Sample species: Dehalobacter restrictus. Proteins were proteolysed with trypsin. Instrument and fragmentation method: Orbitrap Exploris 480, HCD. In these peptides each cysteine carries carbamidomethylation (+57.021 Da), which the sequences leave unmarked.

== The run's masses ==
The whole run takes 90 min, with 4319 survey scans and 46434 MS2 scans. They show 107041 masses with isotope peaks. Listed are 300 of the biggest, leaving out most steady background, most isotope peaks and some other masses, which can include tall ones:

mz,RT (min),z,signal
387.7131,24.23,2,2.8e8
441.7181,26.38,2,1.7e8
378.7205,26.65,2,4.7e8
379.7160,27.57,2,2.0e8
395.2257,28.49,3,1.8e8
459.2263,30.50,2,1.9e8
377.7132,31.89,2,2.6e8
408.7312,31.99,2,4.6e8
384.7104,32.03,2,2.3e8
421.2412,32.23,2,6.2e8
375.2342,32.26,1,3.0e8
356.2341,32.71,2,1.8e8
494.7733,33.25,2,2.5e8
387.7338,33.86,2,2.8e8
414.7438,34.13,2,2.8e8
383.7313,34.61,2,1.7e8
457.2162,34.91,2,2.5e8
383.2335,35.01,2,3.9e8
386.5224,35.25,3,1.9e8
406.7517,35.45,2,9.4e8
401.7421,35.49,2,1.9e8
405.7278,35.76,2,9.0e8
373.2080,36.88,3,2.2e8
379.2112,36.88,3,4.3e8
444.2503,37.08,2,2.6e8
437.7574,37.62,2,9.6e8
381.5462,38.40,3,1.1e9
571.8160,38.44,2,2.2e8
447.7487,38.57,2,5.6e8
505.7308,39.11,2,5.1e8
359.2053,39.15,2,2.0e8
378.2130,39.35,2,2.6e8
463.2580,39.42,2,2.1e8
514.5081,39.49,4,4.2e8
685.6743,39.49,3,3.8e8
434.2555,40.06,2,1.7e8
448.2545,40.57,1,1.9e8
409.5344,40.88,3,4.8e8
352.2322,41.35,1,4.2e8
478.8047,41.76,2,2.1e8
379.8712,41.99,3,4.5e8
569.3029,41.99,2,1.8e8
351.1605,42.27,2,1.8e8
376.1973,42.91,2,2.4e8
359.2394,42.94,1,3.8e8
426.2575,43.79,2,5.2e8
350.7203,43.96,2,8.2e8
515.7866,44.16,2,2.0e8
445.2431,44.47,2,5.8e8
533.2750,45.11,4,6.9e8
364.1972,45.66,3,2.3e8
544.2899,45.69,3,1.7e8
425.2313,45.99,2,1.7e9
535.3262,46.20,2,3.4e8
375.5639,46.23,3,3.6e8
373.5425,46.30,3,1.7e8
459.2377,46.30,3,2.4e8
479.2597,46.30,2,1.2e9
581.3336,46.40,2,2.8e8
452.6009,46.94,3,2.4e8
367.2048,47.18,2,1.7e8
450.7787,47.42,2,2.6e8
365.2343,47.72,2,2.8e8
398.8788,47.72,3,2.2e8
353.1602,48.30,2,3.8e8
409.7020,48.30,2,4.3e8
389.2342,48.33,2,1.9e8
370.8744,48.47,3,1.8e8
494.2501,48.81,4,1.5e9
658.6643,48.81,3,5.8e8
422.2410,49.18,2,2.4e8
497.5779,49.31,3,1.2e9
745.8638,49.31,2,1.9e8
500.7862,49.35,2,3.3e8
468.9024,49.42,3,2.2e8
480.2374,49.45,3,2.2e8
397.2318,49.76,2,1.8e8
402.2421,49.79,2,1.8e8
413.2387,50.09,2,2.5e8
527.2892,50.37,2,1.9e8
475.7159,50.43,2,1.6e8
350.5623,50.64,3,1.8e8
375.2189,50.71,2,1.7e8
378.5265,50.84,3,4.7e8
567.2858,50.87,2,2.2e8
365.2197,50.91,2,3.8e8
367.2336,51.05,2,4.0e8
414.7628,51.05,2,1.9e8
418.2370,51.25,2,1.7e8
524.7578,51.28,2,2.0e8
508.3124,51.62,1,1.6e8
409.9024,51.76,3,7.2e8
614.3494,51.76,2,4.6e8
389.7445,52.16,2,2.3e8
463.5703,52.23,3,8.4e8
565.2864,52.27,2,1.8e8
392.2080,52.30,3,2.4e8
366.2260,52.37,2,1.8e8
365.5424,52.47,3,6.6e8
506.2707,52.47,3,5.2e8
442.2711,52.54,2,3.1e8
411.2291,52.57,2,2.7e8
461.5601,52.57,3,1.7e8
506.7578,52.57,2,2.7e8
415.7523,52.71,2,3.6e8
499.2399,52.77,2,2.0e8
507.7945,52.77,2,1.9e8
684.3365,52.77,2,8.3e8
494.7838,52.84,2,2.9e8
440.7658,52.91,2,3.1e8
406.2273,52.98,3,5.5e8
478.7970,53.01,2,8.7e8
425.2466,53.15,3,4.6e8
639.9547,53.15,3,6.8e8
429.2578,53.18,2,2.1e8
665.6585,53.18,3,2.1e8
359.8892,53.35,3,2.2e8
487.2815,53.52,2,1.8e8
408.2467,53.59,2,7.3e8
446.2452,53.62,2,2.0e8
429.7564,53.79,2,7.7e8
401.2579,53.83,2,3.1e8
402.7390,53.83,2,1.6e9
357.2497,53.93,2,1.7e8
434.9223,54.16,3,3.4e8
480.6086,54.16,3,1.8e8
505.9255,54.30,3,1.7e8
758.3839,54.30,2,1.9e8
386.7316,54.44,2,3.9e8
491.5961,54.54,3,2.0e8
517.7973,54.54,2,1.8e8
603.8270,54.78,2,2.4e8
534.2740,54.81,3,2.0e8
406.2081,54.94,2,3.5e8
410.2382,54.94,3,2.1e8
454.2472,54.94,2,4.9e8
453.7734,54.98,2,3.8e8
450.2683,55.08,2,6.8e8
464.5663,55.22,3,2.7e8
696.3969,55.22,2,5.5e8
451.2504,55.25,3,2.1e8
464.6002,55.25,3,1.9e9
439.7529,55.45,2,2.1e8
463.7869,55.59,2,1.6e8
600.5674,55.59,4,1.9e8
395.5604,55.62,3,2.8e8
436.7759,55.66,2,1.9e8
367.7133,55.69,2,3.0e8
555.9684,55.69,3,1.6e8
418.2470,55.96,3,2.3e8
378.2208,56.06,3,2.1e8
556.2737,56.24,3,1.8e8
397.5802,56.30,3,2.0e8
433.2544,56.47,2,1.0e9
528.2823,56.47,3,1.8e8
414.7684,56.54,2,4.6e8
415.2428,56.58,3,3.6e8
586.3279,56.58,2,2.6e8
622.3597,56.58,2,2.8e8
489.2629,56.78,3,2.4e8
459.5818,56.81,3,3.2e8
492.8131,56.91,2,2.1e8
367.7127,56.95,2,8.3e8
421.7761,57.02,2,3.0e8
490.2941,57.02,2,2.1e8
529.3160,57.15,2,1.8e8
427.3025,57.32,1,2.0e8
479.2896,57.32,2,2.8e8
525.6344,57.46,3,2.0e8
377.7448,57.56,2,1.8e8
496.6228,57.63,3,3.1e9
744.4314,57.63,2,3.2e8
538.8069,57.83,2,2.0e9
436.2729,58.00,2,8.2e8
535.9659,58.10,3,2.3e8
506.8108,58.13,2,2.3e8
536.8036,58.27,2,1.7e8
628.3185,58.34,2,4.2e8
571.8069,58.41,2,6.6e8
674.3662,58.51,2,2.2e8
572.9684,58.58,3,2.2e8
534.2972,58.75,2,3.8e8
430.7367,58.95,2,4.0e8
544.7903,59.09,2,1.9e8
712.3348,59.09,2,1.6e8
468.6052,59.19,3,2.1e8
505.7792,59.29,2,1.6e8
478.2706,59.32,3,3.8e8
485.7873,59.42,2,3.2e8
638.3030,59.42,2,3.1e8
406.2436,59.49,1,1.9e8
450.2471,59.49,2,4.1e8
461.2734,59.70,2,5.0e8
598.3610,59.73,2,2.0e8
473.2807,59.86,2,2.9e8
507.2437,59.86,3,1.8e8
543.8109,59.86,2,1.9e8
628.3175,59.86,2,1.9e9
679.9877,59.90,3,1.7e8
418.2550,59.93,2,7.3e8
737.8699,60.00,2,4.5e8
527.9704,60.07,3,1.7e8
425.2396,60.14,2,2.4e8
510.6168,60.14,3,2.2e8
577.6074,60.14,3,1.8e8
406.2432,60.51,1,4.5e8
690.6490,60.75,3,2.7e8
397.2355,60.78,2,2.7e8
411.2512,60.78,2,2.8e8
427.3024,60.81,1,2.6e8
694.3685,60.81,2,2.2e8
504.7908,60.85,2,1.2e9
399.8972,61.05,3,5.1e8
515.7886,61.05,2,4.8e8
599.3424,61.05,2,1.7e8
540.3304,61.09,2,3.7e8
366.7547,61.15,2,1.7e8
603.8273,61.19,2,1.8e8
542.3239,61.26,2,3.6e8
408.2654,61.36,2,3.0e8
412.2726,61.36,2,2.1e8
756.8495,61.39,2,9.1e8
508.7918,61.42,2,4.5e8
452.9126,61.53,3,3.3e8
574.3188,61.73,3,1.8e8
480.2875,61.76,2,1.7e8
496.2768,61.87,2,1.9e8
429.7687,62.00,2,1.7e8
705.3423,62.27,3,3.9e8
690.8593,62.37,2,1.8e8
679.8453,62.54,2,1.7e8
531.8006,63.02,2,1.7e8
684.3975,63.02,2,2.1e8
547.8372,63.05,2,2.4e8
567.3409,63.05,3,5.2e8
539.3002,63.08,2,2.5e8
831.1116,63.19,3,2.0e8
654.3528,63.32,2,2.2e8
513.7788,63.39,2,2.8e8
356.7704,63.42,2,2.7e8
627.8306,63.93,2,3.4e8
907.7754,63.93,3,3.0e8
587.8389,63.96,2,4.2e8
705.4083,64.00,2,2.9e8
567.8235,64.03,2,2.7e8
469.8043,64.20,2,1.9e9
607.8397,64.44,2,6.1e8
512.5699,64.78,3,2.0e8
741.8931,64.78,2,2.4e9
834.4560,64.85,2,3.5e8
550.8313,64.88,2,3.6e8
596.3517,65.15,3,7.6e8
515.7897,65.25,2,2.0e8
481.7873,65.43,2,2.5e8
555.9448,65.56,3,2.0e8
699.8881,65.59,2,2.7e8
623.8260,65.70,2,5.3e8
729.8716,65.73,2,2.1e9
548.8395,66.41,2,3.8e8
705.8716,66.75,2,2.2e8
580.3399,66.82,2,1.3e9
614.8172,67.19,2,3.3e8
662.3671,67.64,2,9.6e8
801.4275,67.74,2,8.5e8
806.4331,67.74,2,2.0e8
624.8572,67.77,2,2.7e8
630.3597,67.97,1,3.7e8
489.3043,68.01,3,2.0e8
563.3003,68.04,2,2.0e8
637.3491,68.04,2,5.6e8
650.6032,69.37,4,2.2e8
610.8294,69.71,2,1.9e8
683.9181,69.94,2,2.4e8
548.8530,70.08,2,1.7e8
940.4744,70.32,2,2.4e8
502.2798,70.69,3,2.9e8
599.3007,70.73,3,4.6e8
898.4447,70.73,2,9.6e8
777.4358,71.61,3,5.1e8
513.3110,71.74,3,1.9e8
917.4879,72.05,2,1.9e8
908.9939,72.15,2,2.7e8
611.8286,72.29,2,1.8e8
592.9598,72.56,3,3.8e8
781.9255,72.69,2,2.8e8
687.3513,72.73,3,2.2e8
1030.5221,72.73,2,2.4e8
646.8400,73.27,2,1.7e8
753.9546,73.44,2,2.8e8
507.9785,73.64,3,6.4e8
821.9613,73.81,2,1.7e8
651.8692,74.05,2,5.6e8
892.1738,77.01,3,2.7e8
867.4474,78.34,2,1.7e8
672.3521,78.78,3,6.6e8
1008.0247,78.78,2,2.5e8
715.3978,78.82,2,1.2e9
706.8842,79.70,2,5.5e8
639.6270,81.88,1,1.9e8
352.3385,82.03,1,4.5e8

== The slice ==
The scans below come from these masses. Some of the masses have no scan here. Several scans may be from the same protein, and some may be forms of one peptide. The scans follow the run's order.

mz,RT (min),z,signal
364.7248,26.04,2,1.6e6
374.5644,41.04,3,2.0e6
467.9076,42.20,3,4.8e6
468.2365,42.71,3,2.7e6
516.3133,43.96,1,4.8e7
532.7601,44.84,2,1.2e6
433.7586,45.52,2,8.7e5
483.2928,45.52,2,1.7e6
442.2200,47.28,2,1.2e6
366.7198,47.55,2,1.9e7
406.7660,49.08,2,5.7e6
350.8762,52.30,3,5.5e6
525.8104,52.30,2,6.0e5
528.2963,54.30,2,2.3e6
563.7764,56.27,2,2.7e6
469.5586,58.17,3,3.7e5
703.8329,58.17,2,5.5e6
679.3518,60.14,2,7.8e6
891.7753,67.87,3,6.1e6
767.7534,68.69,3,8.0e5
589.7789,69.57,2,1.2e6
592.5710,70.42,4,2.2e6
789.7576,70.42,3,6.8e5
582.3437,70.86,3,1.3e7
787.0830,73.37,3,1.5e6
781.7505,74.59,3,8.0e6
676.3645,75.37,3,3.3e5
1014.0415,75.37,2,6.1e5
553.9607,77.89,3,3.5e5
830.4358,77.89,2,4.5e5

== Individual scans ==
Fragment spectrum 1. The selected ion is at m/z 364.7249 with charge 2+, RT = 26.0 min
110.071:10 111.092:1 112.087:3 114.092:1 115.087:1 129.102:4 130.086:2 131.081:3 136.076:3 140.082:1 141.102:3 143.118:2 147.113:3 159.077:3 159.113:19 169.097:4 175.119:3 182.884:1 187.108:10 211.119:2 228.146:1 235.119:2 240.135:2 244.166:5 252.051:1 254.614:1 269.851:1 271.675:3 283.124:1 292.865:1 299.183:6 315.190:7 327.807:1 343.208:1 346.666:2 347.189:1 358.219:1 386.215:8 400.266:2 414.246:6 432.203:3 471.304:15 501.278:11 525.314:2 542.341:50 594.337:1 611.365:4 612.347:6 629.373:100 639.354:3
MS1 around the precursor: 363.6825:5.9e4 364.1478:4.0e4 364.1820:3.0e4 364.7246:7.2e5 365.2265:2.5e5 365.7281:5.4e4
Putative peptide: VSAARPK
How sure: 99%
Source protein: GTPase Obg (obgE, A0A857DEL4)
Peak assignments:
- y1, 147.113
- y2, 244.166
- y3, 400.266
- y4, 471.304
- y5, 542.341
- y5(2+), 271.675
- y6, 629.373
- y6(2+), 315.190
- b2, 187.108
- y1-18, 129.102
- y1-17, 130.086
- y5-17, 525.314
- y6-18, 611.365
- y6-17, 612.347
- b2-18, 169.097
- b3-18, 240.135
- a2, 159.113
- internal-SA-28, 131.081
- internal-SA, 159.077
- internal-AR, 228.146
- internal-AAR, 299.183
- internal-SAAR, 386.215
- Imm-R-17, 112.087

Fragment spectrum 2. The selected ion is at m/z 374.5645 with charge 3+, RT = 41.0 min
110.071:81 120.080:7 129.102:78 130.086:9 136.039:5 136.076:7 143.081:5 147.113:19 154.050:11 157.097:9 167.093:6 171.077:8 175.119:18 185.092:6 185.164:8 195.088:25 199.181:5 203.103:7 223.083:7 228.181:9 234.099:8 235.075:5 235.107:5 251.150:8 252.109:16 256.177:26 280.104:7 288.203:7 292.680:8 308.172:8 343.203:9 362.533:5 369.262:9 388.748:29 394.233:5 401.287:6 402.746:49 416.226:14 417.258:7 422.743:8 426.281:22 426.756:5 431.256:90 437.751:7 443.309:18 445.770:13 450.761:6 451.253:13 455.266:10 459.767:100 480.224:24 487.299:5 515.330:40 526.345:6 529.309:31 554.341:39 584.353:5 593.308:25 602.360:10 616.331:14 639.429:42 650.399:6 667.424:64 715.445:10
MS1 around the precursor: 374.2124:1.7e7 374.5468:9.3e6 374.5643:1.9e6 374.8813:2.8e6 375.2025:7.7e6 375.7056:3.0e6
Putative peptide: VIGHLEGIKR
How sure: 75%
Next best: other [25%]
Source protein: Metal-sensing transcriptional repressor (GQ588_14295, A0A857DP21), if the peptide is right
Peak assignments:
- y1, 175.119
- y5, 602.360
- y6, 715.445
- y7(2+), 426.756
- y8(2+), 455.266
- y5-18, 584.353
- y5-18(2+), 292.680
- a2, 185.164
- Imm-H, 110.071

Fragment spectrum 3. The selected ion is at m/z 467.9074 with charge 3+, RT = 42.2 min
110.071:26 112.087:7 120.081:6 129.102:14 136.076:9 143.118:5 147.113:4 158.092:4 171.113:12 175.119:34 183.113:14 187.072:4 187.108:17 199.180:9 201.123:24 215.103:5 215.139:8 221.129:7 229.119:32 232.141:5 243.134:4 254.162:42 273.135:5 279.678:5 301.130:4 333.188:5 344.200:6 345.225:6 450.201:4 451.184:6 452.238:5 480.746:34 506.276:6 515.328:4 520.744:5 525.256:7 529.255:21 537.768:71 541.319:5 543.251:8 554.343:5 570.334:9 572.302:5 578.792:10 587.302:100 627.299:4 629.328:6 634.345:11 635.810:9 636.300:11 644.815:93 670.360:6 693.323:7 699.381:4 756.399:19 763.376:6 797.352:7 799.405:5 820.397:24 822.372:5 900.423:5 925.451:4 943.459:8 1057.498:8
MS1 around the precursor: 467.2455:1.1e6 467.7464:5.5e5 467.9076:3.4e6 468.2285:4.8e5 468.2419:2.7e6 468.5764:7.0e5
Putative peptide: IDVNGSEENLRR
How sure: 99%
Source protein: GTPase Obg (obgE, A0A857DEL4)
Peak assignments:
- y1, 175.119
- y4(2+), 279.678
- y5(2+), 344.200
- y7(2+), 452.238
- y8(2+), 480.746
- y9(2+), 537.768
- y10(2+), 587.302
- y11(2+), 644.815
- b2, 229.119
- y1-17, 158.092
- y4-17, 541.319
- y5-17, 670.360
- y6-17, 799.405
- y8-17, 943.459
- y9-17, 1057.498
- y9-17(2+), 529.255
- y10-17(2+), 578.792
- y11-18(2+), 635.810
- y11-17(2+), 636.300
- a2, 201.123
- internal-DV-28, 187.108
- internal-DV, 215.103
- Imm-R-17, 112.087

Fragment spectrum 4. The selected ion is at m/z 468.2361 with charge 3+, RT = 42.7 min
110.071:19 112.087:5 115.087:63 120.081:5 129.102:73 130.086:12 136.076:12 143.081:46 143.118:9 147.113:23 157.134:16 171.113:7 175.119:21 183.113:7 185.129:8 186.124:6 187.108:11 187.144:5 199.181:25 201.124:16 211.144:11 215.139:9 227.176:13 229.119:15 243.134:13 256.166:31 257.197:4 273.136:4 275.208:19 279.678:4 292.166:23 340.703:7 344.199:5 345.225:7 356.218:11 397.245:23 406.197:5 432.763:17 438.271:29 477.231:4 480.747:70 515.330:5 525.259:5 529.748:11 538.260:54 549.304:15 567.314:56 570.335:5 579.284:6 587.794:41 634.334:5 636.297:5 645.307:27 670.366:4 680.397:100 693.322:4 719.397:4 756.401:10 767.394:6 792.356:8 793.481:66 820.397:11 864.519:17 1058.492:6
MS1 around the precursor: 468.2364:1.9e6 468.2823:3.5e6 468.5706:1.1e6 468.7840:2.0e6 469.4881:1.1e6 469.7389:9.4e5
Against scan 3, this peptide measures about 0.99 Da heavier. The peaks in common include scan 3's b2, y1, y4(2+), y5(2+) and y8(2+). Shifted by that mass, divided by the ion's charge: that scan's y9(2+) to 538.260, y10(2+) to 587.794, y11(2+) to 645.307.
Putative peptide: IDVN(deam)GSEENLRR
How sure: 99%
Source protein: GTPase Obg (obgE, A0A857DEL4)
Peak assignments:
- y1, 175.119
- y4(2+), 279.678
- y5(2+), 344.199
- y8(2+), 480.747
- y9(2+), 538.260
- y10(2+), 587.794
- y11(2+), 645.307
- b2, 229.119
- y5-17, 670.366
- y9-17, 1058.492
- y9-17(2+), 529.748
- y10-17(2+), 579.284
- y11-18(2+), 636.297
- a2, 201.124
- Imm-R-17, 112.087

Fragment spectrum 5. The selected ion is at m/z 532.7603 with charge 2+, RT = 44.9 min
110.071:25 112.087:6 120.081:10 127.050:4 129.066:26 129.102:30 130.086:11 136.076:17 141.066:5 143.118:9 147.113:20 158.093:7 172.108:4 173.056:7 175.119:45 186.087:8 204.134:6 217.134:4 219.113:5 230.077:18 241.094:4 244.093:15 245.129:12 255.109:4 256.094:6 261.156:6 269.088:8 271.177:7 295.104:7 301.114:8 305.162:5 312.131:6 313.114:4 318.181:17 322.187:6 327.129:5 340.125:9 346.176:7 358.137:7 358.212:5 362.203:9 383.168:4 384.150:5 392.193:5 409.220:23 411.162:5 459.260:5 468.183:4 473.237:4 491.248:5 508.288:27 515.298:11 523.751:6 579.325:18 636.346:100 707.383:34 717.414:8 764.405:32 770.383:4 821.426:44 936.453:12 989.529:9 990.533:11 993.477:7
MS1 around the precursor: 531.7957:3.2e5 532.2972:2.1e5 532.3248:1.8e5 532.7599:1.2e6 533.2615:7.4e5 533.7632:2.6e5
Putative peptide: AGDGGAGAVSFR
How sure: 99%
Source protein: GTPase Obg (obgE, A0A857DEL4)
Peak assignments:
- y1, 175.119
- y2, 322.187
- y3, 409.220
- y4, 508.288
- y5, 579.325
- y6, 636.346
- y7, 707.383
- y8, 764.405
- y9, 821.426
- y10, 936.453
- y11, 993.477
- b2, 129.066
- b3, 244.093
- b4, 301.114
- b5, 358.137
- y1-17, 158.093
- y2-17, 305.162
- y3-17, 392.193
- b5-18, 340.125
- b6-18, 411.162
- b7-18, 468.183
- p-18(2+), 523.751
- internal-GD, 173.056
- internal-GGA, 186.087
- internal-GDG, 230.077
- Imm-R-17, 112.087
- Imm-F, 120.081

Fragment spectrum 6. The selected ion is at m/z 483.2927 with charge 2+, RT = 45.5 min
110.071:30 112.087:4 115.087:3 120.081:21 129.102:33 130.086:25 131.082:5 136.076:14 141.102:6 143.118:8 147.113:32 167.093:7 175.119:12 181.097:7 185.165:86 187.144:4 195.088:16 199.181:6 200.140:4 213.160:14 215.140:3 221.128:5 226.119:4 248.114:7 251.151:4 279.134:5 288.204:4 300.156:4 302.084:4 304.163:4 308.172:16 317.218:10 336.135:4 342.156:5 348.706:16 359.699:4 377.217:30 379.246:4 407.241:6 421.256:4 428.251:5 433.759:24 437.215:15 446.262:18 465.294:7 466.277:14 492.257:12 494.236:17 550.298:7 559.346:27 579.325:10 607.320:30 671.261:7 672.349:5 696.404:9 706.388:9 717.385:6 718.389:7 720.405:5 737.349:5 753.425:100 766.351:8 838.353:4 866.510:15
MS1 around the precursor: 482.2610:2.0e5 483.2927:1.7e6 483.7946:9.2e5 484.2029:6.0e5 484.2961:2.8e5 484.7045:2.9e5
Putative peptide: VIGHLEGIK
How sure: 99%
Source protein: Metal-sensing transcriptional repressor (GQ588_14295, A0A857DP21)
Peak assignments:
- y1, 147.113
- y3, 317.218
- y4, 446.262
- y5, 559.346
- y6, 696.404
- y6(2+), 348.706
- y7, 753.425
- y7(2+), 377.217
- y8, 866.510
- y8(2+), 433.759
- b2, 213.160
- b4, 407.241
- b7, 706.388
- y1-18, 129.102
- y1-17, 130.086
- y4-18, 428.251
- a2, 185.165
- a4, 379.246
- internal-GH-28, 167.093
- internal-GH, 195.088
- internal-HL, 251.151
- internal-LEG, 300.156
- internal-IGH, 308.172
- internal-IGHL, 421.256
- internal-GHLE, 437.215
- Imm-H, 110.071

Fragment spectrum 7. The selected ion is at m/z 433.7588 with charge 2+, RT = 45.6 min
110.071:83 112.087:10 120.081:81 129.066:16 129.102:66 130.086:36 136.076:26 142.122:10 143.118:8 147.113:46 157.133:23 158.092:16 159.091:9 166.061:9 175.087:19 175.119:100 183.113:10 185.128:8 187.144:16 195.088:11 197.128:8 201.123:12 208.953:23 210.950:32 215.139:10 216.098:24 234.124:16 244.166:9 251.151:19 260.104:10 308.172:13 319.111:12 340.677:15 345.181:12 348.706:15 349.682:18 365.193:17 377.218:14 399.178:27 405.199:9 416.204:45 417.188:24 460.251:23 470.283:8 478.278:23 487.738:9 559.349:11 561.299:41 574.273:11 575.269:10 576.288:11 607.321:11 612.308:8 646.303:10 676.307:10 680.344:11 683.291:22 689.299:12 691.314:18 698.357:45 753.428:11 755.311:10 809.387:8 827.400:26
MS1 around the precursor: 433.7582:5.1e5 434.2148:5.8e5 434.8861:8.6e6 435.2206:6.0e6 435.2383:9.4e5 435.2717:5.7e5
Putative peptide: LHNLELK
How sure: 75%
Next best: other [25%]
Peak assignments:
- y1, 147.113
- y6, 753.428
- y6(2+), 377.218
- b2, 251.151
- b3, 365.193
- b4, 478.278
- b5, 607.321
- y1-18, 129.102
- y1-17, 130.086
- Imm-H, 110.071

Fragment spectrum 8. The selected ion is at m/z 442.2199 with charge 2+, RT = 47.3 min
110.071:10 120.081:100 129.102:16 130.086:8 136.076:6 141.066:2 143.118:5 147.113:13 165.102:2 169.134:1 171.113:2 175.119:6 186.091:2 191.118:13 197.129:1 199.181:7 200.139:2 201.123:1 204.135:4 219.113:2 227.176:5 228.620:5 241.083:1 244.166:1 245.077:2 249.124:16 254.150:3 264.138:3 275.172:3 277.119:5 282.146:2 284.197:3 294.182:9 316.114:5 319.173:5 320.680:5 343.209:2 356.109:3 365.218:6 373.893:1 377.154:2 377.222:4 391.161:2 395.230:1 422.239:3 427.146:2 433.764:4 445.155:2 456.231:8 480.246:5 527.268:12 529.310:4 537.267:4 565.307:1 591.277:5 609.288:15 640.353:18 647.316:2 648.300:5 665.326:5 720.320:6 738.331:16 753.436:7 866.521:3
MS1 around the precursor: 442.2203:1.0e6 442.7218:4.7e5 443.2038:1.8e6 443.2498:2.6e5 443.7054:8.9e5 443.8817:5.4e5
Putative peptide: AFQDFAGK
How sure: 99%
Source protein: DegV family EDD domain-containing protein (GQ588_13655, A0A857DLK3)
Peak assignments:
- y1, 147.113
- y2, 204.135
- y3, 275.172
- y4, 422.239
- y5, 537.267
- y6, 665.326
- b2, 219.113
- y1-18, 129.102
- y1-17, 130.086
- y6-18, 647.316
- y6-17, 648.300
- a2, 191.118
- internal-FQD, 391.161
- Imm-F, 120.081
Probable second peptide in the scan: FEEDAFK (2+, m/z 443.20): b2 277.119, y2 294.182, y3 365.218, y4 480.246, y5 609.288, y6 738.331

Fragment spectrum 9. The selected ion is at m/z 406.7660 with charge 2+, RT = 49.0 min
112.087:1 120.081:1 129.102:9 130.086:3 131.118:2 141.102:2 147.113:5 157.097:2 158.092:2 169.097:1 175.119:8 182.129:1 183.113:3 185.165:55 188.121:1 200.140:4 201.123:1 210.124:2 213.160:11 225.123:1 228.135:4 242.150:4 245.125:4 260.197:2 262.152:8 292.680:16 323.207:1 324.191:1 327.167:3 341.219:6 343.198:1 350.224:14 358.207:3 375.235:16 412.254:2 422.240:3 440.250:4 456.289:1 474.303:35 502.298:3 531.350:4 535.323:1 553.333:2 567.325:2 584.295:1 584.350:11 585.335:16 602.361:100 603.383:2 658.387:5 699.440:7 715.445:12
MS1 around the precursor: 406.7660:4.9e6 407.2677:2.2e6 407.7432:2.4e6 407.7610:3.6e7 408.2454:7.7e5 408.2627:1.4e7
Putative peptide: IPAGTIIK
How sure: 90%
Source protein: GTPase Obg (obgE, A0A857DEL4)
Peak assignments:
- y1, 147.113
- y2, 260.197
- y5, 531.350
- y7, 699.440
- y7(2+), 350.224
- b5, 440.250
- b6, 553.333
- y1-18, 129.102
- y1-17, 130.086
- y7-18(2+), 341.219
- b5-18, 422.240
- b6-18, 535.323
- a5, 412.254

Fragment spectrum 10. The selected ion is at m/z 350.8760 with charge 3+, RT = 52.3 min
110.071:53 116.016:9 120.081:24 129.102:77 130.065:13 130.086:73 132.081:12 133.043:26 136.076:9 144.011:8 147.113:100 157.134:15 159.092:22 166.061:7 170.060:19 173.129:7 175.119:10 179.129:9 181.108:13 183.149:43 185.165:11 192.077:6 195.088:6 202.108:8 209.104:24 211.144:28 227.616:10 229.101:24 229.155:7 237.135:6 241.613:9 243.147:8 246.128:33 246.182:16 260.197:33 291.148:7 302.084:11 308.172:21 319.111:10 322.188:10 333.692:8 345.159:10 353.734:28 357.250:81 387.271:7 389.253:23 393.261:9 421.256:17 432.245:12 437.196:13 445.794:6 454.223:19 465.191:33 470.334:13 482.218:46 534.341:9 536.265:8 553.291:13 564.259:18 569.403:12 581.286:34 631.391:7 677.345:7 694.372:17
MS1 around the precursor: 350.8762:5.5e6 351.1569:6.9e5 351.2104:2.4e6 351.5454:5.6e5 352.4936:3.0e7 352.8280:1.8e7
Putative peptide: CLAHVIPLK
How sure: 99%
Source protein: DegV family EDD domain-containing protein (GQ588_13655, A0A857DLK3)
Peak assignments:
- y1, 147.113
- y2, 260.197
- y3, 357.250
- y3(2+), 179.129
- y4, 470.334
- y5, 569.403
- y6(2+), 353.734
- y7(2+), 389.253
- y8(2+), 445.794
- b3, 345.159
- b4, 482.218
- b4(2+), 241.613
- b5, 581.286
- b5(2+), 291.148
- b6, 694.372
- y1-18, 129.102
- y1-17, 130.086
- a1, 133.043
- a2, 246.128
- a4, 454.223
- a5, 553.291
- internal-AH-28, 181.108
- internal-IP-28, 183.149
- internal-AH, 209.104
- internal-IP, 211.144
- internal-HV, 237.135
- internal-AHV, 308.172
- internal-LAH, 322.188
- internal-LAHV, 421.256
- Imm-H, 110.071

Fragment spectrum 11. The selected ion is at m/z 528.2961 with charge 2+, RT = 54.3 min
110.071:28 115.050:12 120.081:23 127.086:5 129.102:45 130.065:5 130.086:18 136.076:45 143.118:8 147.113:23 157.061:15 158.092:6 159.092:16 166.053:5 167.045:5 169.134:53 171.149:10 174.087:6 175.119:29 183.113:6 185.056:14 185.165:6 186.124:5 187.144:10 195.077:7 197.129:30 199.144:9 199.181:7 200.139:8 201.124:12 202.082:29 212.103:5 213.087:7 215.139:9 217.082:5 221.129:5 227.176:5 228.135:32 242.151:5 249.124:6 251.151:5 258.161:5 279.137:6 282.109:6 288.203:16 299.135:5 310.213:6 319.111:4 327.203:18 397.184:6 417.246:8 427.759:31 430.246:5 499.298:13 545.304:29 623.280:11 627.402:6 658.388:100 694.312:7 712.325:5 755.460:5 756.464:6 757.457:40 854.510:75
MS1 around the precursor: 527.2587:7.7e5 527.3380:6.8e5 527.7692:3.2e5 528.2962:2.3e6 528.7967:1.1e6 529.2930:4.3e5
Putative peptide: SNPVLQELR
How sure: 99%
Source protein: Putative heme d1 biosynthesis radical SAM protein NirJ2 (nirJ2, A0A857DJK3)
Peak assignments:
- y1, 175.119
- y2, 288.203
- y3, 417.246
- y4, 545.304
- y5, 658.388
- y6, 757.457
- y7, 854.510
- y7(2+), 427.759
- b2, 202.082
- b3, 299.135
- y1-17, 158.092
- b2-17, 185.056
- b3-17, 282.109
- a2, 174.087
- internal-PVL, 310.213

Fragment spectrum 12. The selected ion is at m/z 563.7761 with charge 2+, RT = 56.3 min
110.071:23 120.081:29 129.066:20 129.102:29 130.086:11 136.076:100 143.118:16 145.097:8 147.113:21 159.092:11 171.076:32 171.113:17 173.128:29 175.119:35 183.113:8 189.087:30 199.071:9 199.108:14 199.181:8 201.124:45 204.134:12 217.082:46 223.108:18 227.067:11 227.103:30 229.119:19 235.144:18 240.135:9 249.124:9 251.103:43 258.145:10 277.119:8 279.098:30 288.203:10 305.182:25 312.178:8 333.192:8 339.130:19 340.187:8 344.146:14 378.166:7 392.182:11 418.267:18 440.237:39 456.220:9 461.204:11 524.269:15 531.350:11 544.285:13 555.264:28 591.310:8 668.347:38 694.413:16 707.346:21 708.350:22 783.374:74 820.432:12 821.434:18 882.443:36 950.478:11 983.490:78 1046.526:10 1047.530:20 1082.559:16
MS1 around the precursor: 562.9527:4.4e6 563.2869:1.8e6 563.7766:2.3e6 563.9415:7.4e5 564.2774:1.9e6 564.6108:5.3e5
Putative peptide: EDGMYIITGK
How sure: 98%
Source protein: GTPase Obg (obgE, A0A857DEL4)
Peak assignments:
- y1, 147.113
- y2, 204.134
- y3, 305.182
- y4, 418.267
- y5, 531.350
- y6, 694.413
- y1-18, 129.102
- y1-17, 130.086
- b2-18, 227.067
- a2, 217.082
- p-17(2+), 555.264
- Imm-Y, 136.076

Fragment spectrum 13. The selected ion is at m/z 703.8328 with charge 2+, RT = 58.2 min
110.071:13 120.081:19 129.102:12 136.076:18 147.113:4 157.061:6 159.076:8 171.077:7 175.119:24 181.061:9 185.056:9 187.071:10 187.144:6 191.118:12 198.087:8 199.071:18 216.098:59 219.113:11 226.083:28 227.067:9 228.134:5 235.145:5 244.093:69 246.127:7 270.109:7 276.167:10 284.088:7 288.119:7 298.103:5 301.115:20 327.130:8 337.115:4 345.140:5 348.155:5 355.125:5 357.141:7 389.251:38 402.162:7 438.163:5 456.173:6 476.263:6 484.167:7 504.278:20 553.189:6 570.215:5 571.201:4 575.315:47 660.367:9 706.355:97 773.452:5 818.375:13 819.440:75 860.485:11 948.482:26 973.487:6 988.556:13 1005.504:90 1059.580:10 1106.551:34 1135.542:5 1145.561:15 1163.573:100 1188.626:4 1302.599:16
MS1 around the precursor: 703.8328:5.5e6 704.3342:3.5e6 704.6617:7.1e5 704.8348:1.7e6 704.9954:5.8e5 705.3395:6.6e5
Putative peptide: NEGTGEIMADLTR
How sure: 99%
Source protein: GTPase Obg (obgE, A0A857DEL4)
Peak assignments:
- y1, 175.119
- y2, 276.167
- y3, 389.251
- y4, 504.278
- y5, 575.315
- y6, 706.355
- y7, 819.440
- y8, 948.482
- y9, 1005.504
- y10, 1106.551
- y11, 1163.573
- b2, 244.093
- b3, 301.115
- b4, 402.162
- y11-18, 1145.561
- b2-18, 226.083
- b2-17, 227.067
- b3-17, 284.088
- b6-18, 570.215
- b6-17, 571.201
- a2, 216.098
- internal-GT, 159.076
- internal-EG, 187.071
- internal-EGT-18, 270.109
- internal-EGT, 288.119
- internal-EGTG, 345.140

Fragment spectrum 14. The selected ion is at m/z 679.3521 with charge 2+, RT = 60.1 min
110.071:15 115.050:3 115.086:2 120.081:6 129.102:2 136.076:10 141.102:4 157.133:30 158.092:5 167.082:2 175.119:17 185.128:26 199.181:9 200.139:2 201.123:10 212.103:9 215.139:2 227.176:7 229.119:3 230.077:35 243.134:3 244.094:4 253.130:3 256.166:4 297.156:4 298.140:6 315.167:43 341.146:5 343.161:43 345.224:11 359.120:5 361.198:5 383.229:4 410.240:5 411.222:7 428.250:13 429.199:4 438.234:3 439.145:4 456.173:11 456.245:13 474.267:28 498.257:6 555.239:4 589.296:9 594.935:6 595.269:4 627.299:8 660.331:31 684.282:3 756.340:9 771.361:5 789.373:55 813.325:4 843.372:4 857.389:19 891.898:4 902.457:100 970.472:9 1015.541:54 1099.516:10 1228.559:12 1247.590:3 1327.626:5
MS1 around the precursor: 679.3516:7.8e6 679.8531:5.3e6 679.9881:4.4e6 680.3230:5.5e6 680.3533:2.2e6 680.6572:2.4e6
Putative peptide: GGDIILEADEGLR
How sure: 99%
Source protein: GTPase Obg (obgE, A0A857DEL4)
Peak assignments:
- y1, 175.119
- y3, 345.224
- y4, 474.267
- y5, 589.296
- y6, 660.331
- y7, 789.373
- y8, 902.457
- y9, 1015.541
- b2, 115.050
- b3, 230.077
- b4, 343.161
- b5, 456.245
- y1-17, 158.092
- y7-18, 771.361
- b5-18, 438.234
- a4, 315.167
- a5, 428.250
- internal-II-28, 199.181
- internal-DI-28, 201.123
- internal-LE-28, 215.139
- internal-II, 227.176
- internal-DI, 229.119
- internal-LE, 243.134
- internal-LEAD, 429.199
Probable second peptide in the scan: ALAPNEDVEELTEEHWR (3+, m/z 679.99): b2 185.128, b3 256.166, y2 361.198, y3 498.257, y4 627.299, y5 756.340, y6 857.389, y7 970.472, y8 1099.516, y9 1228.559, y10 1327.626

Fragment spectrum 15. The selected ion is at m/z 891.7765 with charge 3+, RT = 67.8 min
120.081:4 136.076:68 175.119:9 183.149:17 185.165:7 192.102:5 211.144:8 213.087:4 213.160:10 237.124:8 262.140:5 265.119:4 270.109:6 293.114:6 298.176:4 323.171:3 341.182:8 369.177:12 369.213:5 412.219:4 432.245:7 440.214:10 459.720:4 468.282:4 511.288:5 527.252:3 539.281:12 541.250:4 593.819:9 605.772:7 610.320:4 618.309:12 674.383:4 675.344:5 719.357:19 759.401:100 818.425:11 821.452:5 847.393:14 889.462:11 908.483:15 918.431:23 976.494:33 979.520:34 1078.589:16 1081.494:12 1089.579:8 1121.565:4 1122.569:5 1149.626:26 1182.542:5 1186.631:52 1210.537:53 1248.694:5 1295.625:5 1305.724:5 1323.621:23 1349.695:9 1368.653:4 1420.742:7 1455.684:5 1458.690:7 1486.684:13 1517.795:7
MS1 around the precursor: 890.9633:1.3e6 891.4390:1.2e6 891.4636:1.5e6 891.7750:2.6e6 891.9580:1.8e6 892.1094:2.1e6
Putative peptide: LREEFGDAYEIYPISAVTGEGIDK as its M+1 isotope
How sure: 99%
Source protein: GTPase Obg (obgE, A0A857DEL4)
Peak assignments:
- y2, 262.140
- y4, 432.245
- y6, 618.309
- y7, 719.357
- y8, 818.425
- y9, 889.462
- y10, 976.494
- y11, 1089.579
- y12, 1186.631
- y12(2+), 593.819
- y13, 1349.695
- b5, 675.344
- b7, 847.393
- b8, 918.431
- b8(2+), 459.720
- b9, 1081.494
- b9(2+), 541.250
- b10, 1210.537
- b10(2+), 605.772
- b11, 1323.621
- b12, 1486.684
- a10, 1182.542
- a11, 1295.625
- a12, 1458.690
- internal-PI-28, 183.149
- internal-PI, 211.144
- internal-YE-28, 265.119
- internal-YE, 293.114
- internal-PIS, 298.176
- internal-PISA, 369.213
- internal-PISAV, 468.282
- Imm-F, 120.081
- Imm-Y, 136.076

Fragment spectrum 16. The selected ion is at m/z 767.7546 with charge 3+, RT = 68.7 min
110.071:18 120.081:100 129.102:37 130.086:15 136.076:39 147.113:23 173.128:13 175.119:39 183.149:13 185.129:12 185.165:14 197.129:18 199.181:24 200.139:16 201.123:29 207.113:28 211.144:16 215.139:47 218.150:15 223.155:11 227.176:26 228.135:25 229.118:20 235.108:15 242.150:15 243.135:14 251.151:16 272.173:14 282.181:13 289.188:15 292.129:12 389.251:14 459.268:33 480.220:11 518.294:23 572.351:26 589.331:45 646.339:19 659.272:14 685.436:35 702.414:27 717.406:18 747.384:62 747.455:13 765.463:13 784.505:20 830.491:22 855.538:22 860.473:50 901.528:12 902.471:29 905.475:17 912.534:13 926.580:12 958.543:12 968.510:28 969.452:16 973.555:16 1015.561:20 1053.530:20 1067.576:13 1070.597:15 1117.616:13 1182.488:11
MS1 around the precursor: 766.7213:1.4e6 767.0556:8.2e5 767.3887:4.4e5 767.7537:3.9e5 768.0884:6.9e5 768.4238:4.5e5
Putative peptide: ELGLRPVFGTNGSLLTEDLAAK
How sure: 99%
Source protein: Putative heme d1 biosynthesis radical SAM protein NirJ2 (nirJ2, A0A857DJK3)
Peak assignments:
- y1, 147.113
- y2, 218.150
- y3, 289.188
- y6, 646.339
- y7, 747.384
- y8, 860.473
- y9, 973.555
- y11, 1117.616
- b2, 243.135
- b7, 765.463
- b8, 912.534
- b10, 1070.597
- y1-18, 129.102
- y1-17, 130.086
- y2-18, 200.139
- y2-17, 201.123
- b7-18, 747.455
- a2, 215.139
- Imm-F, 120.081
Probable second peptide in the scan: FGAGQVSLSFETDQQLAETIR (3+, m/z 766.38): y1 175.119, y3 389.251, y4 518.294, y5 589.331, y6 702.414

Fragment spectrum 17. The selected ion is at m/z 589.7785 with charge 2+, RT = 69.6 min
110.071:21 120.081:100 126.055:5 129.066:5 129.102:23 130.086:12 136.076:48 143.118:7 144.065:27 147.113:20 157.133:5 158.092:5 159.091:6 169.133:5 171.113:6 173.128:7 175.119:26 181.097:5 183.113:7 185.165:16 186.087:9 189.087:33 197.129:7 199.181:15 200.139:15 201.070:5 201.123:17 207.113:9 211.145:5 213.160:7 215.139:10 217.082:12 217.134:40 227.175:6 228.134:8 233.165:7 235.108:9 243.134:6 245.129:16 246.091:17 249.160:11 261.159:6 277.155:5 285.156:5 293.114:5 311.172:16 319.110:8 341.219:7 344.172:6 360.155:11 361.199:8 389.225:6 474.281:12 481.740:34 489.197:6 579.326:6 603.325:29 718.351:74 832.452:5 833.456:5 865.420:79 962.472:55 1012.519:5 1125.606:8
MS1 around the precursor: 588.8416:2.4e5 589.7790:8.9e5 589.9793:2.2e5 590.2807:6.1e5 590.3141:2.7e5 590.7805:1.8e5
Putative peptide: DTPFDEIWR
How sure: 99%
Source protein: Putative heme d1 biosynthesis radical SAM protein NirJ2 (nirJ2, A0A857DJK3)
Peak assignments:
- y1, 175.119
- y2, 361.199
- y3, 474.281
- y4, 603.325
- y5, 718.351
- y6, 865.420
- y7, 962.472
- y7(2+), 481.740
- b2, 217.082
- y1-17, 158.092
- y2-17, 344.172
- a2, 189.087
- internal-EI-28, 215.139
- internal-PF-28, 217.134
- internal-EI, 243.134
- internal-PF, 245.129
- internal-PFD, 360.155
- internal-PFDE, 489.197
- Imm-F, 120.081
- Imm-W, 159.091

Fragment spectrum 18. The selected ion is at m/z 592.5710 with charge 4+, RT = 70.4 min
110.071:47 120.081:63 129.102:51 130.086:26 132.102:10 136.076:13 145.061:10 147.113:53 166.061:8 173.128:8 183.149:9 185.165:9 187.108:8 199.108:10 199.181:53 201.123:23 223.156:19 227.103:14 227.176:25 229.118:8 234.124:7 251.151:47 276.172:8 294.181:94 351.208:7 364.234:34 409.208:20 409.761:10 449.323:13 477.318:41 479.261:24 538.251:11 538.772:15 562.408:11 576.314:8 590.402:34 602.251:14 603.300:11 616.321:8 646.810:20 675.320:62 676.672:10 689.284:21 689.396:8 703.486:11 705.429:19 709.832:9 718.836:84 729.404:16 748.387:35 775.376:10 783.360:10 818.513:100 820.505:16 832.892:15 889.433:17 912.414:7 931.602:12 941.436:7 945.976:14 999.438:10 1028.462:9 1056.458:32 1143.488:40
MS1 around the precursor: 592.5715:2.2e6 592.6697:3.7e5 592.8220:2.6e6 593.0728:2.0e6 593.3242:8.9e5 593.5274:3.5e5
Putative peptide: LLLHILDISGSEGRDPLEDFK
How sure: 99%
Source protein: GTPase Obg (obgE, A0A857DEL4)
Peak assignments:
- y1, 147.113
- y2, 294.181
- y3, 409.208
- y4, 538.251
- y6, 748.387
- y9(2+), 538.772
- y11(2+), 646.810
- y12(2+), 675.320
- y13(2+), 718.836
- y14(2+), 775.376
- y15(2+), 832.892
- y16(2+), 889.433
- y17(2+), 945.976
- y18(3+), 676.672
- b2, 227.176
- b4, 477.318
- b5, 590.402
- b6, 703.486
- b7, 818.513
- b7(2+), 409.761
- b8, 931.602
- y1-18, 129.102
- y1-17, 130.086
- y2-18, 276.172
- y13-18(2+), 709.832
- a2, 199.181
- a4, 449.323
- a5, 562.408
- internal-SG, 145.061
- internal-IS-28, 173.128
- internal-IS, 201.123
- internal-LH-28, 223.156
- internal-LD, 229.118
- internal-LH, 251.151
- internal-LLH, 364.234
- internal-HILD, 479.261
- Imm-H, 110.071
- Imm-F, 120.081

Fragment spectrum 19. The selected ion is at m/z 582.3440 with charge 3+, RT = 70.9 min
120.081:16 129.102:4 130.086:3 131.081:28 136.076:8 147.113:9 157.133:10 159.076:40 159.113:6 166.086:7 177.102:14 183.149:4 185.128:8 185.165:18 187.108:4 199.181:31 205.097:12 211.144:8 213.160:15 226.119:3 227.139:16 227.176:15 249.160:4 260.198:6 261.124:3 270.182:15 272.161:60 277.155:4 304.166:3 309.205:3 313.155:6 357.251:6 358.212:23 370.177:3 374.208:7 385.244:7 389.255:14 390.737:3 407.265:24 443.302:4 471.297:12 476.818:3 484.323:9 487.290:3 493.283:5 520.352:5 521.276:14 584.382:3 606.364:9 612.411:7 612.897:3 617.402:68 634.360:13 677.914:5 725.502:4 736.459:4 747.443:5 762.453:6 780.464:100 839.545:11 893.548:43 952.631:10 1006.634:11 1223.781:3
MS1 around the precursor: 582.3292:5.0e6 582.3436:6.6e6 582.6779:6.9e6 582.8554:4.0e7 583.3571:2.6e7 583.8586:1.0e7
Putative peptide: VSGFMGTLLNIKPVIR
How sure: 90%
Source protein: DegV family EDD domain-containing protein (GQ588_13655, A0A857DLK3)
Peak assignments:
- y4, 484.323
- y6, 725.502
- y7, 839.545
- y8, 952.631
- y8(2+), 476.818
- y11, 1223.781
- y12(2+), 677.914
- b2, 187.108
- b3-18, 226.119
- a2, 159.113
- Imm-F, 120.081
Probable second peptide in the scan: SALIYPIFIK (2+, m/z 582.86): y1 147.113, b2 159.076, y2 260.198, b3 272.161, b4 385.244, y3 407.265, y4 520.352, y5 617.402, y6 780.464, y7 893.548, y8 1006.634

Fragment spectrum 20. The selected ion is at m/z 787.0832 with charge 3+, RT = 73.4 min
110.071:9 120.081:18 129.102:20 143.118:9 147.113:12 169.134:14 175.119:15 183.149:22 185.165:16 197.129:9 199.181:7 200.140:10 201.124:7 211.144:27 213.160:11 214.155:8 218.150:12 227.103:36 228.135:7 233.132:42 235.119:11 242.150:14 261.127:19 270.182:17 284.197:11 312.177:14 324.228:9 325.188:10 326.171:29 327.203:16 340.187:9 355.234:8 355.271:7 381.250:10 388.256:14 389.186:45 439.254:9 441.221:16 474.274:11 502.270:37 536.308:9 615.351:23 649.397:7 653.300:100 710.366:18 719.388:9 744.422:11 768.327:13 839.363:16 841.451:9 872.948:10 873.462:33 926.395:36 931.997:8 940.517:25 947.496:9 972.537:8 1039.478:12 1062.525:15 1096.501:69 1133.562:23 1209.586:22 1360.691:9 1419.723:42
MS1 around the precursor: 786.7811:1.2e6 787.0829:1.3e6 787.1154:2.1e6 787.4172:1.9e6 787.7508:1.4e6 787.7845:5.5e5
Putative peptide: M(ox)IQILPEVPLIGLSADPDEHR
How sure: 99%
Source protein: GTPase Obg (obgE, A0A857DEL4)
Peak assignments:
- y1, 175.119
- y2, 312.177
- y3, 441.221
- y5, 653.300
- y6, 768.327
- y7, 839.363
- y8, 926.395
- y9, 1039.478
- y10, 1096.501
- y11, 1209.586
- y13, 1419.723
- y13(2+), 710.366
- y16(2+), 872.948
- b2, 261.127
- b3, 389.186
- b4, 502.270
- b5, 615.351
- b7, 841.451
- b8, 940.517
- b2-64, 197.129
- b3-64, 325.188
- a2, 233.132
- a4, 474.274
- internal-LP-28, 183.149
- internal-LS, 201.124
- internal-LP, 211.144
- internal-IQ-28, 214.155
- internal-PE, 227.103
- internal-IQ, 242.150
- internal-LIG, 284.197
- internal-ILP, 324.228
- internal-PEV, 326.171
- internal-LPE, 340.187
- internal-IQI, 355.234
- internal-PLIG, 381.250
- internal-LPEV, 439.254
- internal-PEVPL, 536.308
- Imm-H, 110.071

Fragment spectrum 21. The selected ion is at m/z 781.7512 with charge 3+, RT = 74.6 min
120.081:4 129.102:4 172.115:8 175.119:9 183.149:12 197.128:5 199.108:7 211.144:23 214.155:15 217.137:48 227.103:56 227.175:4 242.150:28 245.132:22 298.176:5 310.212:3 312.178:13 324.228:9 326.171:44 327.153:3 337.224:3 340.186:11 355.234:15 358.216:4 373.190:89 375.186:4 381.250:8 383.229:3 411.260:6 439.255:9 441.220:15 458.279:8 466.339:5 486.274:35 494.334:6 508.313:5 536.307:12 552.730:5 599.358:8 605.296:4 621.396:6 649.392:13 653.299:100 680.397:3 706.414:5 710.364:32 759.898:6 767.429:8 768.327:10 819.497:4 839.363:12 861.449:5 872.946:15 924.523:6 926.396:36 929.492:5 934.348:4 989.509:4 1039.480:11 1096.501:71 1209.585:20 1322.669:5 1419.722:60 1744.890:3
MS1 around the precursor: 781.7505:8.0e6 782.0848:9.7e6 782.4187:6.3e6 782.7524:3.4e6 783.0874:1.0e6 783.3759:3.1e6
Against scan 20, this peptide measures about 16.00 Da lighter. Recurring here: that scan's y7, y8, y9, y10, y11, y13, y13(2+) and y16(2+). Shifted by that mass: scan 20's b2 to 245.132, b3 to 373.190, b4 to 486.274, b5 to 599.358, b8 to 924.523.
Putative peptide: MIQILPEVPLIGLSADPDEHR
How sure: 99%
Source protein: GTPase Obg (obgE, A0A857DEL4)
Peak assignments:
- y1, 175.119
- y2, 312.178
- y3, 441.220
- y5, 653.299
- y5(2+), 327.153
- y6, 768.327
- y7, 839.363
- y8, 926.396
- y9, 1039.480
- y10, 1096.501
- y11, 1209.585
- y11(2+), 605.296
- y12, 1322.669
- y13, 1419.722
- y13(2+), 710.364
- y14(2+), 759.898
- y16, 1744.890
- y16(2+), 872.946
- y17(2+), 929.492
- b2, 245.132
- b3, 373.190
- b4, 486.274
- b5, 599.358
- b8, 924.523
- a2, 217.137
- a4, 458.279
- internal-LP-28, 183.149
- internal-VP, 197.128
- internal-PE-28, 199.108
- internal-LP, 211.144
- internal-IQ-28, 214.155
- internal-PE, 227.103
- internal-IL, 227.175
- internal-IQ, 242.150
- internal-VPL, 310.212
- internal-ILP, 324.228
- internal-PEV, 326.171
- internal-LPE, 340.186
- internal-IQI, 355.234
- internal-PLIG, 381.250
- internal-LPEV, 439.255
- internal-PLIGL, 494.334
- internal-PEVPL, 536.307
- internal-PEVPLI, 649.392

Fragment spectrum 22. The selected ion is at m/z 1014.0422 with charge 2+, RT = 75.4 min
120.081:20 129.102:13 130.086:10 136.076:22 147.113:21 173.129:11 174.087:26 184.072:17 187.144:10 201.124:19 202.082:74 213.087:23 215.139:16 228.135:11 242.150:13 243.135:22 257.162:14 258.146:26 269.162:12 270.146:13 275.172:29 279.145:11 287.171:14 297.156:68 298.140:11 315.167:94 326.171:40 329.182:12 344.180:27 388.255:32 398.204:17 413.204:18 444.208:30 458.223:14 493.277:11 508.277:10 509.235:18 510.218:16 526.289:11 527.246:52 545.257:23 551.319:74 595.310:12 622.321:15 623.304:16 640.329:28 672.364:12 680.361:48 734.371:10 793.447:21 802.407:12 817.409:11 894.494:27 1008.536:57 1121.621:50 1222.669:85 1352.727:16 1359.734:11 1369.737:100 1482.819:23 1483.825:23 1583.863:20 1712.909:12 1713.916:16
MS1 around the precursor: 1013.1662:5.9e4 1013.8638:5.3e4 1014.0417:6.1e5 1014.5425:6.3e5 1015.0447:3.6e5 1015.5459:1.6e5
Putative peptide: NSIETLFTLNTLEYLQK
How sure: 99%
Source protein: DegV family EDD domain-containing protein (GQ588_13655, A0A857DLK3)
Peak assignments:
- y1, 147.113
- y2, 275.172
- y3, 388.255
- y4, 551.319
- y5, 680.361
- y6, 793.447
- y7, 894.494
- y8, 1008.536
- y9, 1121.621
- y10, 1222.669
- y11, 1369.737
- y12, 1482.819
- y13, 1583.863
- y14, 1712.909
- b2, 202.082
- b3, 315.167
- b4, 444.208
- b5, 545.257
- y1-18, 129.102
- y1-17, 130.086
- y2-18, 257.162
- y2-17, 258.146
- b2-18, 184.072
- b3-18, 297.156
- b3-17, 298.140
- b5-18, 527.246
- b6-18, 640.329
- a2, 174.087
- a3, 287.171
- internal-SI-28, 173.129
- internal-TL-28, 187.144
- internal-SI, 201.124
- internal-TL, 215.139
- internal-LN, 228.135
- internal-LQ, 242.150
- internal-IE, 243.135
- internal-IET-18, 326.171
- internal-TLN, 329.182
- internal-IET, 344.180
- internal-NTLE, 458.223
- Imm-F, 120.081
- Imm-Y, 136.076
- y12 isotope, 1483.825
- y14 isotope, 1713.916

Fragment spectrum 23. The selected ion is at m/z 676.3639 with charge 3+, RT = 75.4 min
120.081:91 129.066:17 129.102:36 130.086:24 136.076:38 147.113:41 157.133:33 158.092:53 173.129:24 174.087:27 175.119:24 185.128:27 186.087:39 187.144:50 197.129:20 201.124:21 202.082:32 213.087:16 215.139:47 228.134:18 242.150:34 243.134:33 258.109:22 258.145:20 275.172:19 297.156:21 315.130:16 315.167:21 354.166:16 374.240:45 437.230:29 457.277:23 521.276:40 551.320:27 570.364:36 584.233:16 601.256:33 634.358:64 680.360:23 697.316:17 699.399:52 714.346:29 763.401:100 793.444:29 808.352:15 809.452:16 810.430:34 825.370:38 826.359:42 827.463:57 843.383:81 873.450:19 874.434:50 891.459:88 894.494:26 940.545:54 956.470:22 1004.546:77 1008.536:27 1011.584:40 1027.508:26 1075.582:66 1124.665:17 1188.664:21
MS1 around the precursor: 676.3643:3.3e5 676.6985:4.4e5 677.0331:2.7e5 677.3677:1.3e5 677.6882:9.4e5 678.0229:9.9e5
The same neutral mass as scan 22, in a different charge state and at about the same time. The peaks in common include scan 22's b3, y1, y2, y4, y5, y6, y7 and y8.
Putative peptide: NSIETLFTLNTLEYLQK
How sure: 99%
Source protein: DegV family EDD domain-containing protein (GQ588_13655, A0A857DLK3)
Peak assignments:
- y1, 147.113
- y2, 275.172
- y4, 551.320
- y5, 680.360
- y6, 793.444
- y7, 894.494
- y8, 1008.536
- b2, 202.082
- b3, 315.167
- y1-18, 129.102
- y1-17, 130.086
- y2-17, 258.145
- b3-18, 297.156
- a2, 174.087
- Imm-F, 120.081
- Imm-Y, 136.076

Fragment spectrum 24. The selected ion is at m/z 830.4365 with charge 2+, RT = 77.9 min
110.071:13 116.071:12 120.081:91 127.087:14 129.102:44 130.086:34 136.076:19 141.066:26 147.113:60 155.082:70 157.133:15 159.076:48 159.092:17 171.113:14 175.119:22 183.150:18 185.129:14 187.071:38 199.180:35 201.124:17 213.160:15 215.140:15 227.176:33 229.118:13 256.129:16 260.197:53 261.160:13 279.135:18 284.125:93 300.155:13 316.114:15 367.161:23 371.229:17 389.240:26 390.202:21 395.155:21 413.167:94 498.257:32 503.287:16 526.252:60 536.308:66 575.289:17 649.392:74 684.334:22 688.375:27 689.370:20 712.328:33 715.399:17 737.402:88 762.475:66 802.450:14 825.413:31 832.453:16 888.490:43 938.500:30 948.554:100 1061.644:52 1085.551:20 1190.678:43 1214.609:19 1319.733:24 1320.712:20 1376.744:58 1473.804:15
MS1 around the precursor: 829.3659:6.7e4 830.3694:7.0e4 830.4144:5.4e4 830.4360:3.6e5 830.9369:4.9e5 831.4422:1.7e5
Putative peptide: GEPGEELWLLFELK
How sure: 99%
Source protein: GTPase Obg (obgE, A0A857DEL4)
Peak assignments:
- y1, 147.113
- y2, 260.197
- y3, 389.240
- y4, 536.308
- y5, 649.392
- y6, 762.475
- y7, 948.554
- y8, 1061.644
- y9, 1190.678
- y10, 1319.733
- y11, 1376.744
- y12, 1473.804
- y12(2+), 737.402
- b2, 187.071
- b3, 284.125
- y1-18, 129.102
- y1-17, 130.086
- y3-18, 371.229
- a2, 159.076
- a3, 256.129
- internal-PG-28, 127.087
- internal-PG, 155.082
- internal-LL-28, 199.180
- internal-LL, 227.176
- internal-LF, 261.160
- internal-GEE, 316.114
- internal-LFE, 390.202
- internal-EPGE, 413.167
- internal-LLFE, 503.287
- internal-PGEEL, 526.252
- internal-PGEELW, 712.328
- Imm-F, 120.081
- Imm-W, 159.092

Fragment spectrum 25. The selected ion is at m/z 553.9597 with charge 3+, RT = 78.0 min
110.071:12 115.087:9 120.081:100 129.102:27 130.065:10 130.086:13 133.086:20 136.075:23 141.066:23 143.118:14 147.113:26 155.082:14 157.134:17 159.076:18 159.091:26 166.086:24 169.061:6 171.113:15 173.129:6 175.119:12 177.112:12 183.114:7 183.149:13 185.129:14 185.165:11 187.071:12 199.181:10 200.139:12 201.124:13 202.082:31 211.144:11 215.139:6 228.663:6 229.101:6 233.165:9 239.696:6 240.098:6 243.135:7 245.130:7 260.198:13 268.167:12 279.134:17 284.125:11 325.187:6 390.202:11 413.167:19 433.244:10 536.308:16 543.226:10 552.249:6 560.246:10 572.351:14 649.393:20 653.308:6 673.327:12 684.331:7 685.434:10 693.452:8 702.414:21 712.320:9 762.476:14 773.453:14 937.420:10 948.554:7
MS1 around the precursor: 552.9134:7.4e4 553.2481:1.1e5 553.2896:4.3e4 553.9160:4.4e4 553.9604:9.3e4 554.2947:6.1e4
The same neutral mass as scan 24, in a different charge state and at about the same time. Shared peaks include scan 24's b2, b3, y1, y2, y4, y5, y6 and y7.
Putative peptide: GEPGEELWLLFELK
How sure: 99%
Source protein: GTPase Obg (obgE, A0A857DEL4)
Peak assignments:
- y1, 147.113
- y2, 260.198
- y4, 536.308
- y5, 649.393
- y6, 762.476
- y7, 948.554
- b2, 187.071
- b3, 284.125
- b7, 712.320
- y1-18, 129.102
- y1-17, 130.086
- b2-18, 169.061
- a2, 159.076
- internal-LFE, 390.202
- internal-EPGE, 413.167
- Imm-F, 120.081
- Imm-W, 159.091

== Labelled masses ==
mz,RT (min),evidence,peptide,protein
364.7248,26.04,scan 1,VSAARPK,obgE
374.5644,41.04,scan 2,VIGHLEGIKR (uncertain),"Metal-sensing transcriptional repressor (A0A857DP21), if the peptide is right"
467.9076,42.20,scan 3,IDVNGSEENLRR,obgE
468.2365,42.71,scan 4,IDVN(deam)GSEENLRR,obgE
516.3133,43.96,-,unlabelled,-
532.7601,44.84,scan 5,AGDGGAGAVSFR,obgE
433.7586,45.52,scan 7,LHNLELK (uncertain),-
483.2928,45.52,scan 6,VIGHLEGIK,Metal-sensing transcriptional repressor (A0A857DP21)
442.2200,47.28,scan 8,AFQDFAGK,DegV family EDD domain-containing protein (A0A857DLK3)
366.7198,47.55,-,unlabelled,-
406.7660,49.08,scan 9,IPAGTIIK,obgE
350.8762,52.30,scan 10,CLAHVIPLK,DegV family EDD domain-containing protein (A0A857DLK3)
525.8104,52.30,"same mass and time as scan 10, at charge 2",CLAHVIPLK,DegV family EDD domain-containing protein (A0A857DLK3)
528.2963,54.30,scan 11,SNPVLQELR,nirJ2
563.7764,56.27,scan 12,EDGMYIITGK,obgE
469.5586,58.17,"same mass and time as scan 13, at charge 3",NEGTGEIMADLTR,obgE
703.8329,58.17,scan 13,NEGTGEIMADLTR,obgE
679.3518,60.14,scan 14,GGDIILEADEGLR,obgE
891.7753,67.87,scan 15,LREEFGDAYEIYPISAVTGEGIDK as its M+1 isotope,obgE
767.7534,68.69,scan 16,ELGLRPVFGTNGSLLTEDLAAK,nirJ2
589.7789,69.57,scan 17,DTPFDEIWR,nirJ2
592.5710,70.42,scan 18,LLLHILDISGSEGRDPLEDFK,obgE
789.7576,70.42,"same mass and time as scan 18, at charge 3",LLLHILDISGSEGRDPLEDFK,obgE
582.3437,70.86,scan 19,VSGFMGTLLNIKPVIR,DegV family EDD domain-containing protein (A0A857DLK3)
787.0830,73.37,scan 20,M(ox)IQILPEVPLIGLSADPDEHR,obgE
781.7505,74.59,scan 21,MIQILPEVPLIGLSADPDEHR,obgE
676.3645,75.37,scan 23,NSIETLFTLNTLEYLQK,DegV family EDD domain-containing protein (A0A857DLK3)
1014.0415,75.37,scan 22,NSIETLFTLNTLEYLQK,DegV family EDD domain-containing protein (A0A857DLK3)
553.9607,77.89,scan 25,GEPGEELWLLFELK,obgE
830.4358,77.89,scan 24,GEPGEELWLLFELK,obgE

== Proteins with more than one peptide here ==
- Scans 1, 3, 4, 5, 9, 12, 13, 14, 15, 18, 20, 21, 24 and 25: 11 peptides of GTPase Obg (obgE, A0A857DEL4). These scans cover residues 12-23, 41-53, 89-109, 143-156, 178-184, 238-258, 283-318, 323-343 and 358-367 of its 425 residues.
- Scans 8, 10, 19, 22 and 23: 4 peptides of DegV family EDD domain-containing protein (GQ588_13655, A0A857DLK3). These scans cover residues 22-30, 151-167, 174-189 and 215-222 of its 280 residues.
- Scans 11, 16 and 17: 3 peptides of Putative heme d1 biosynthesis radical SAM protein NirJ2 (nirJ2, A0A857DJK3). These scans cover residues 72-93 and 267-284 of its 333 residues.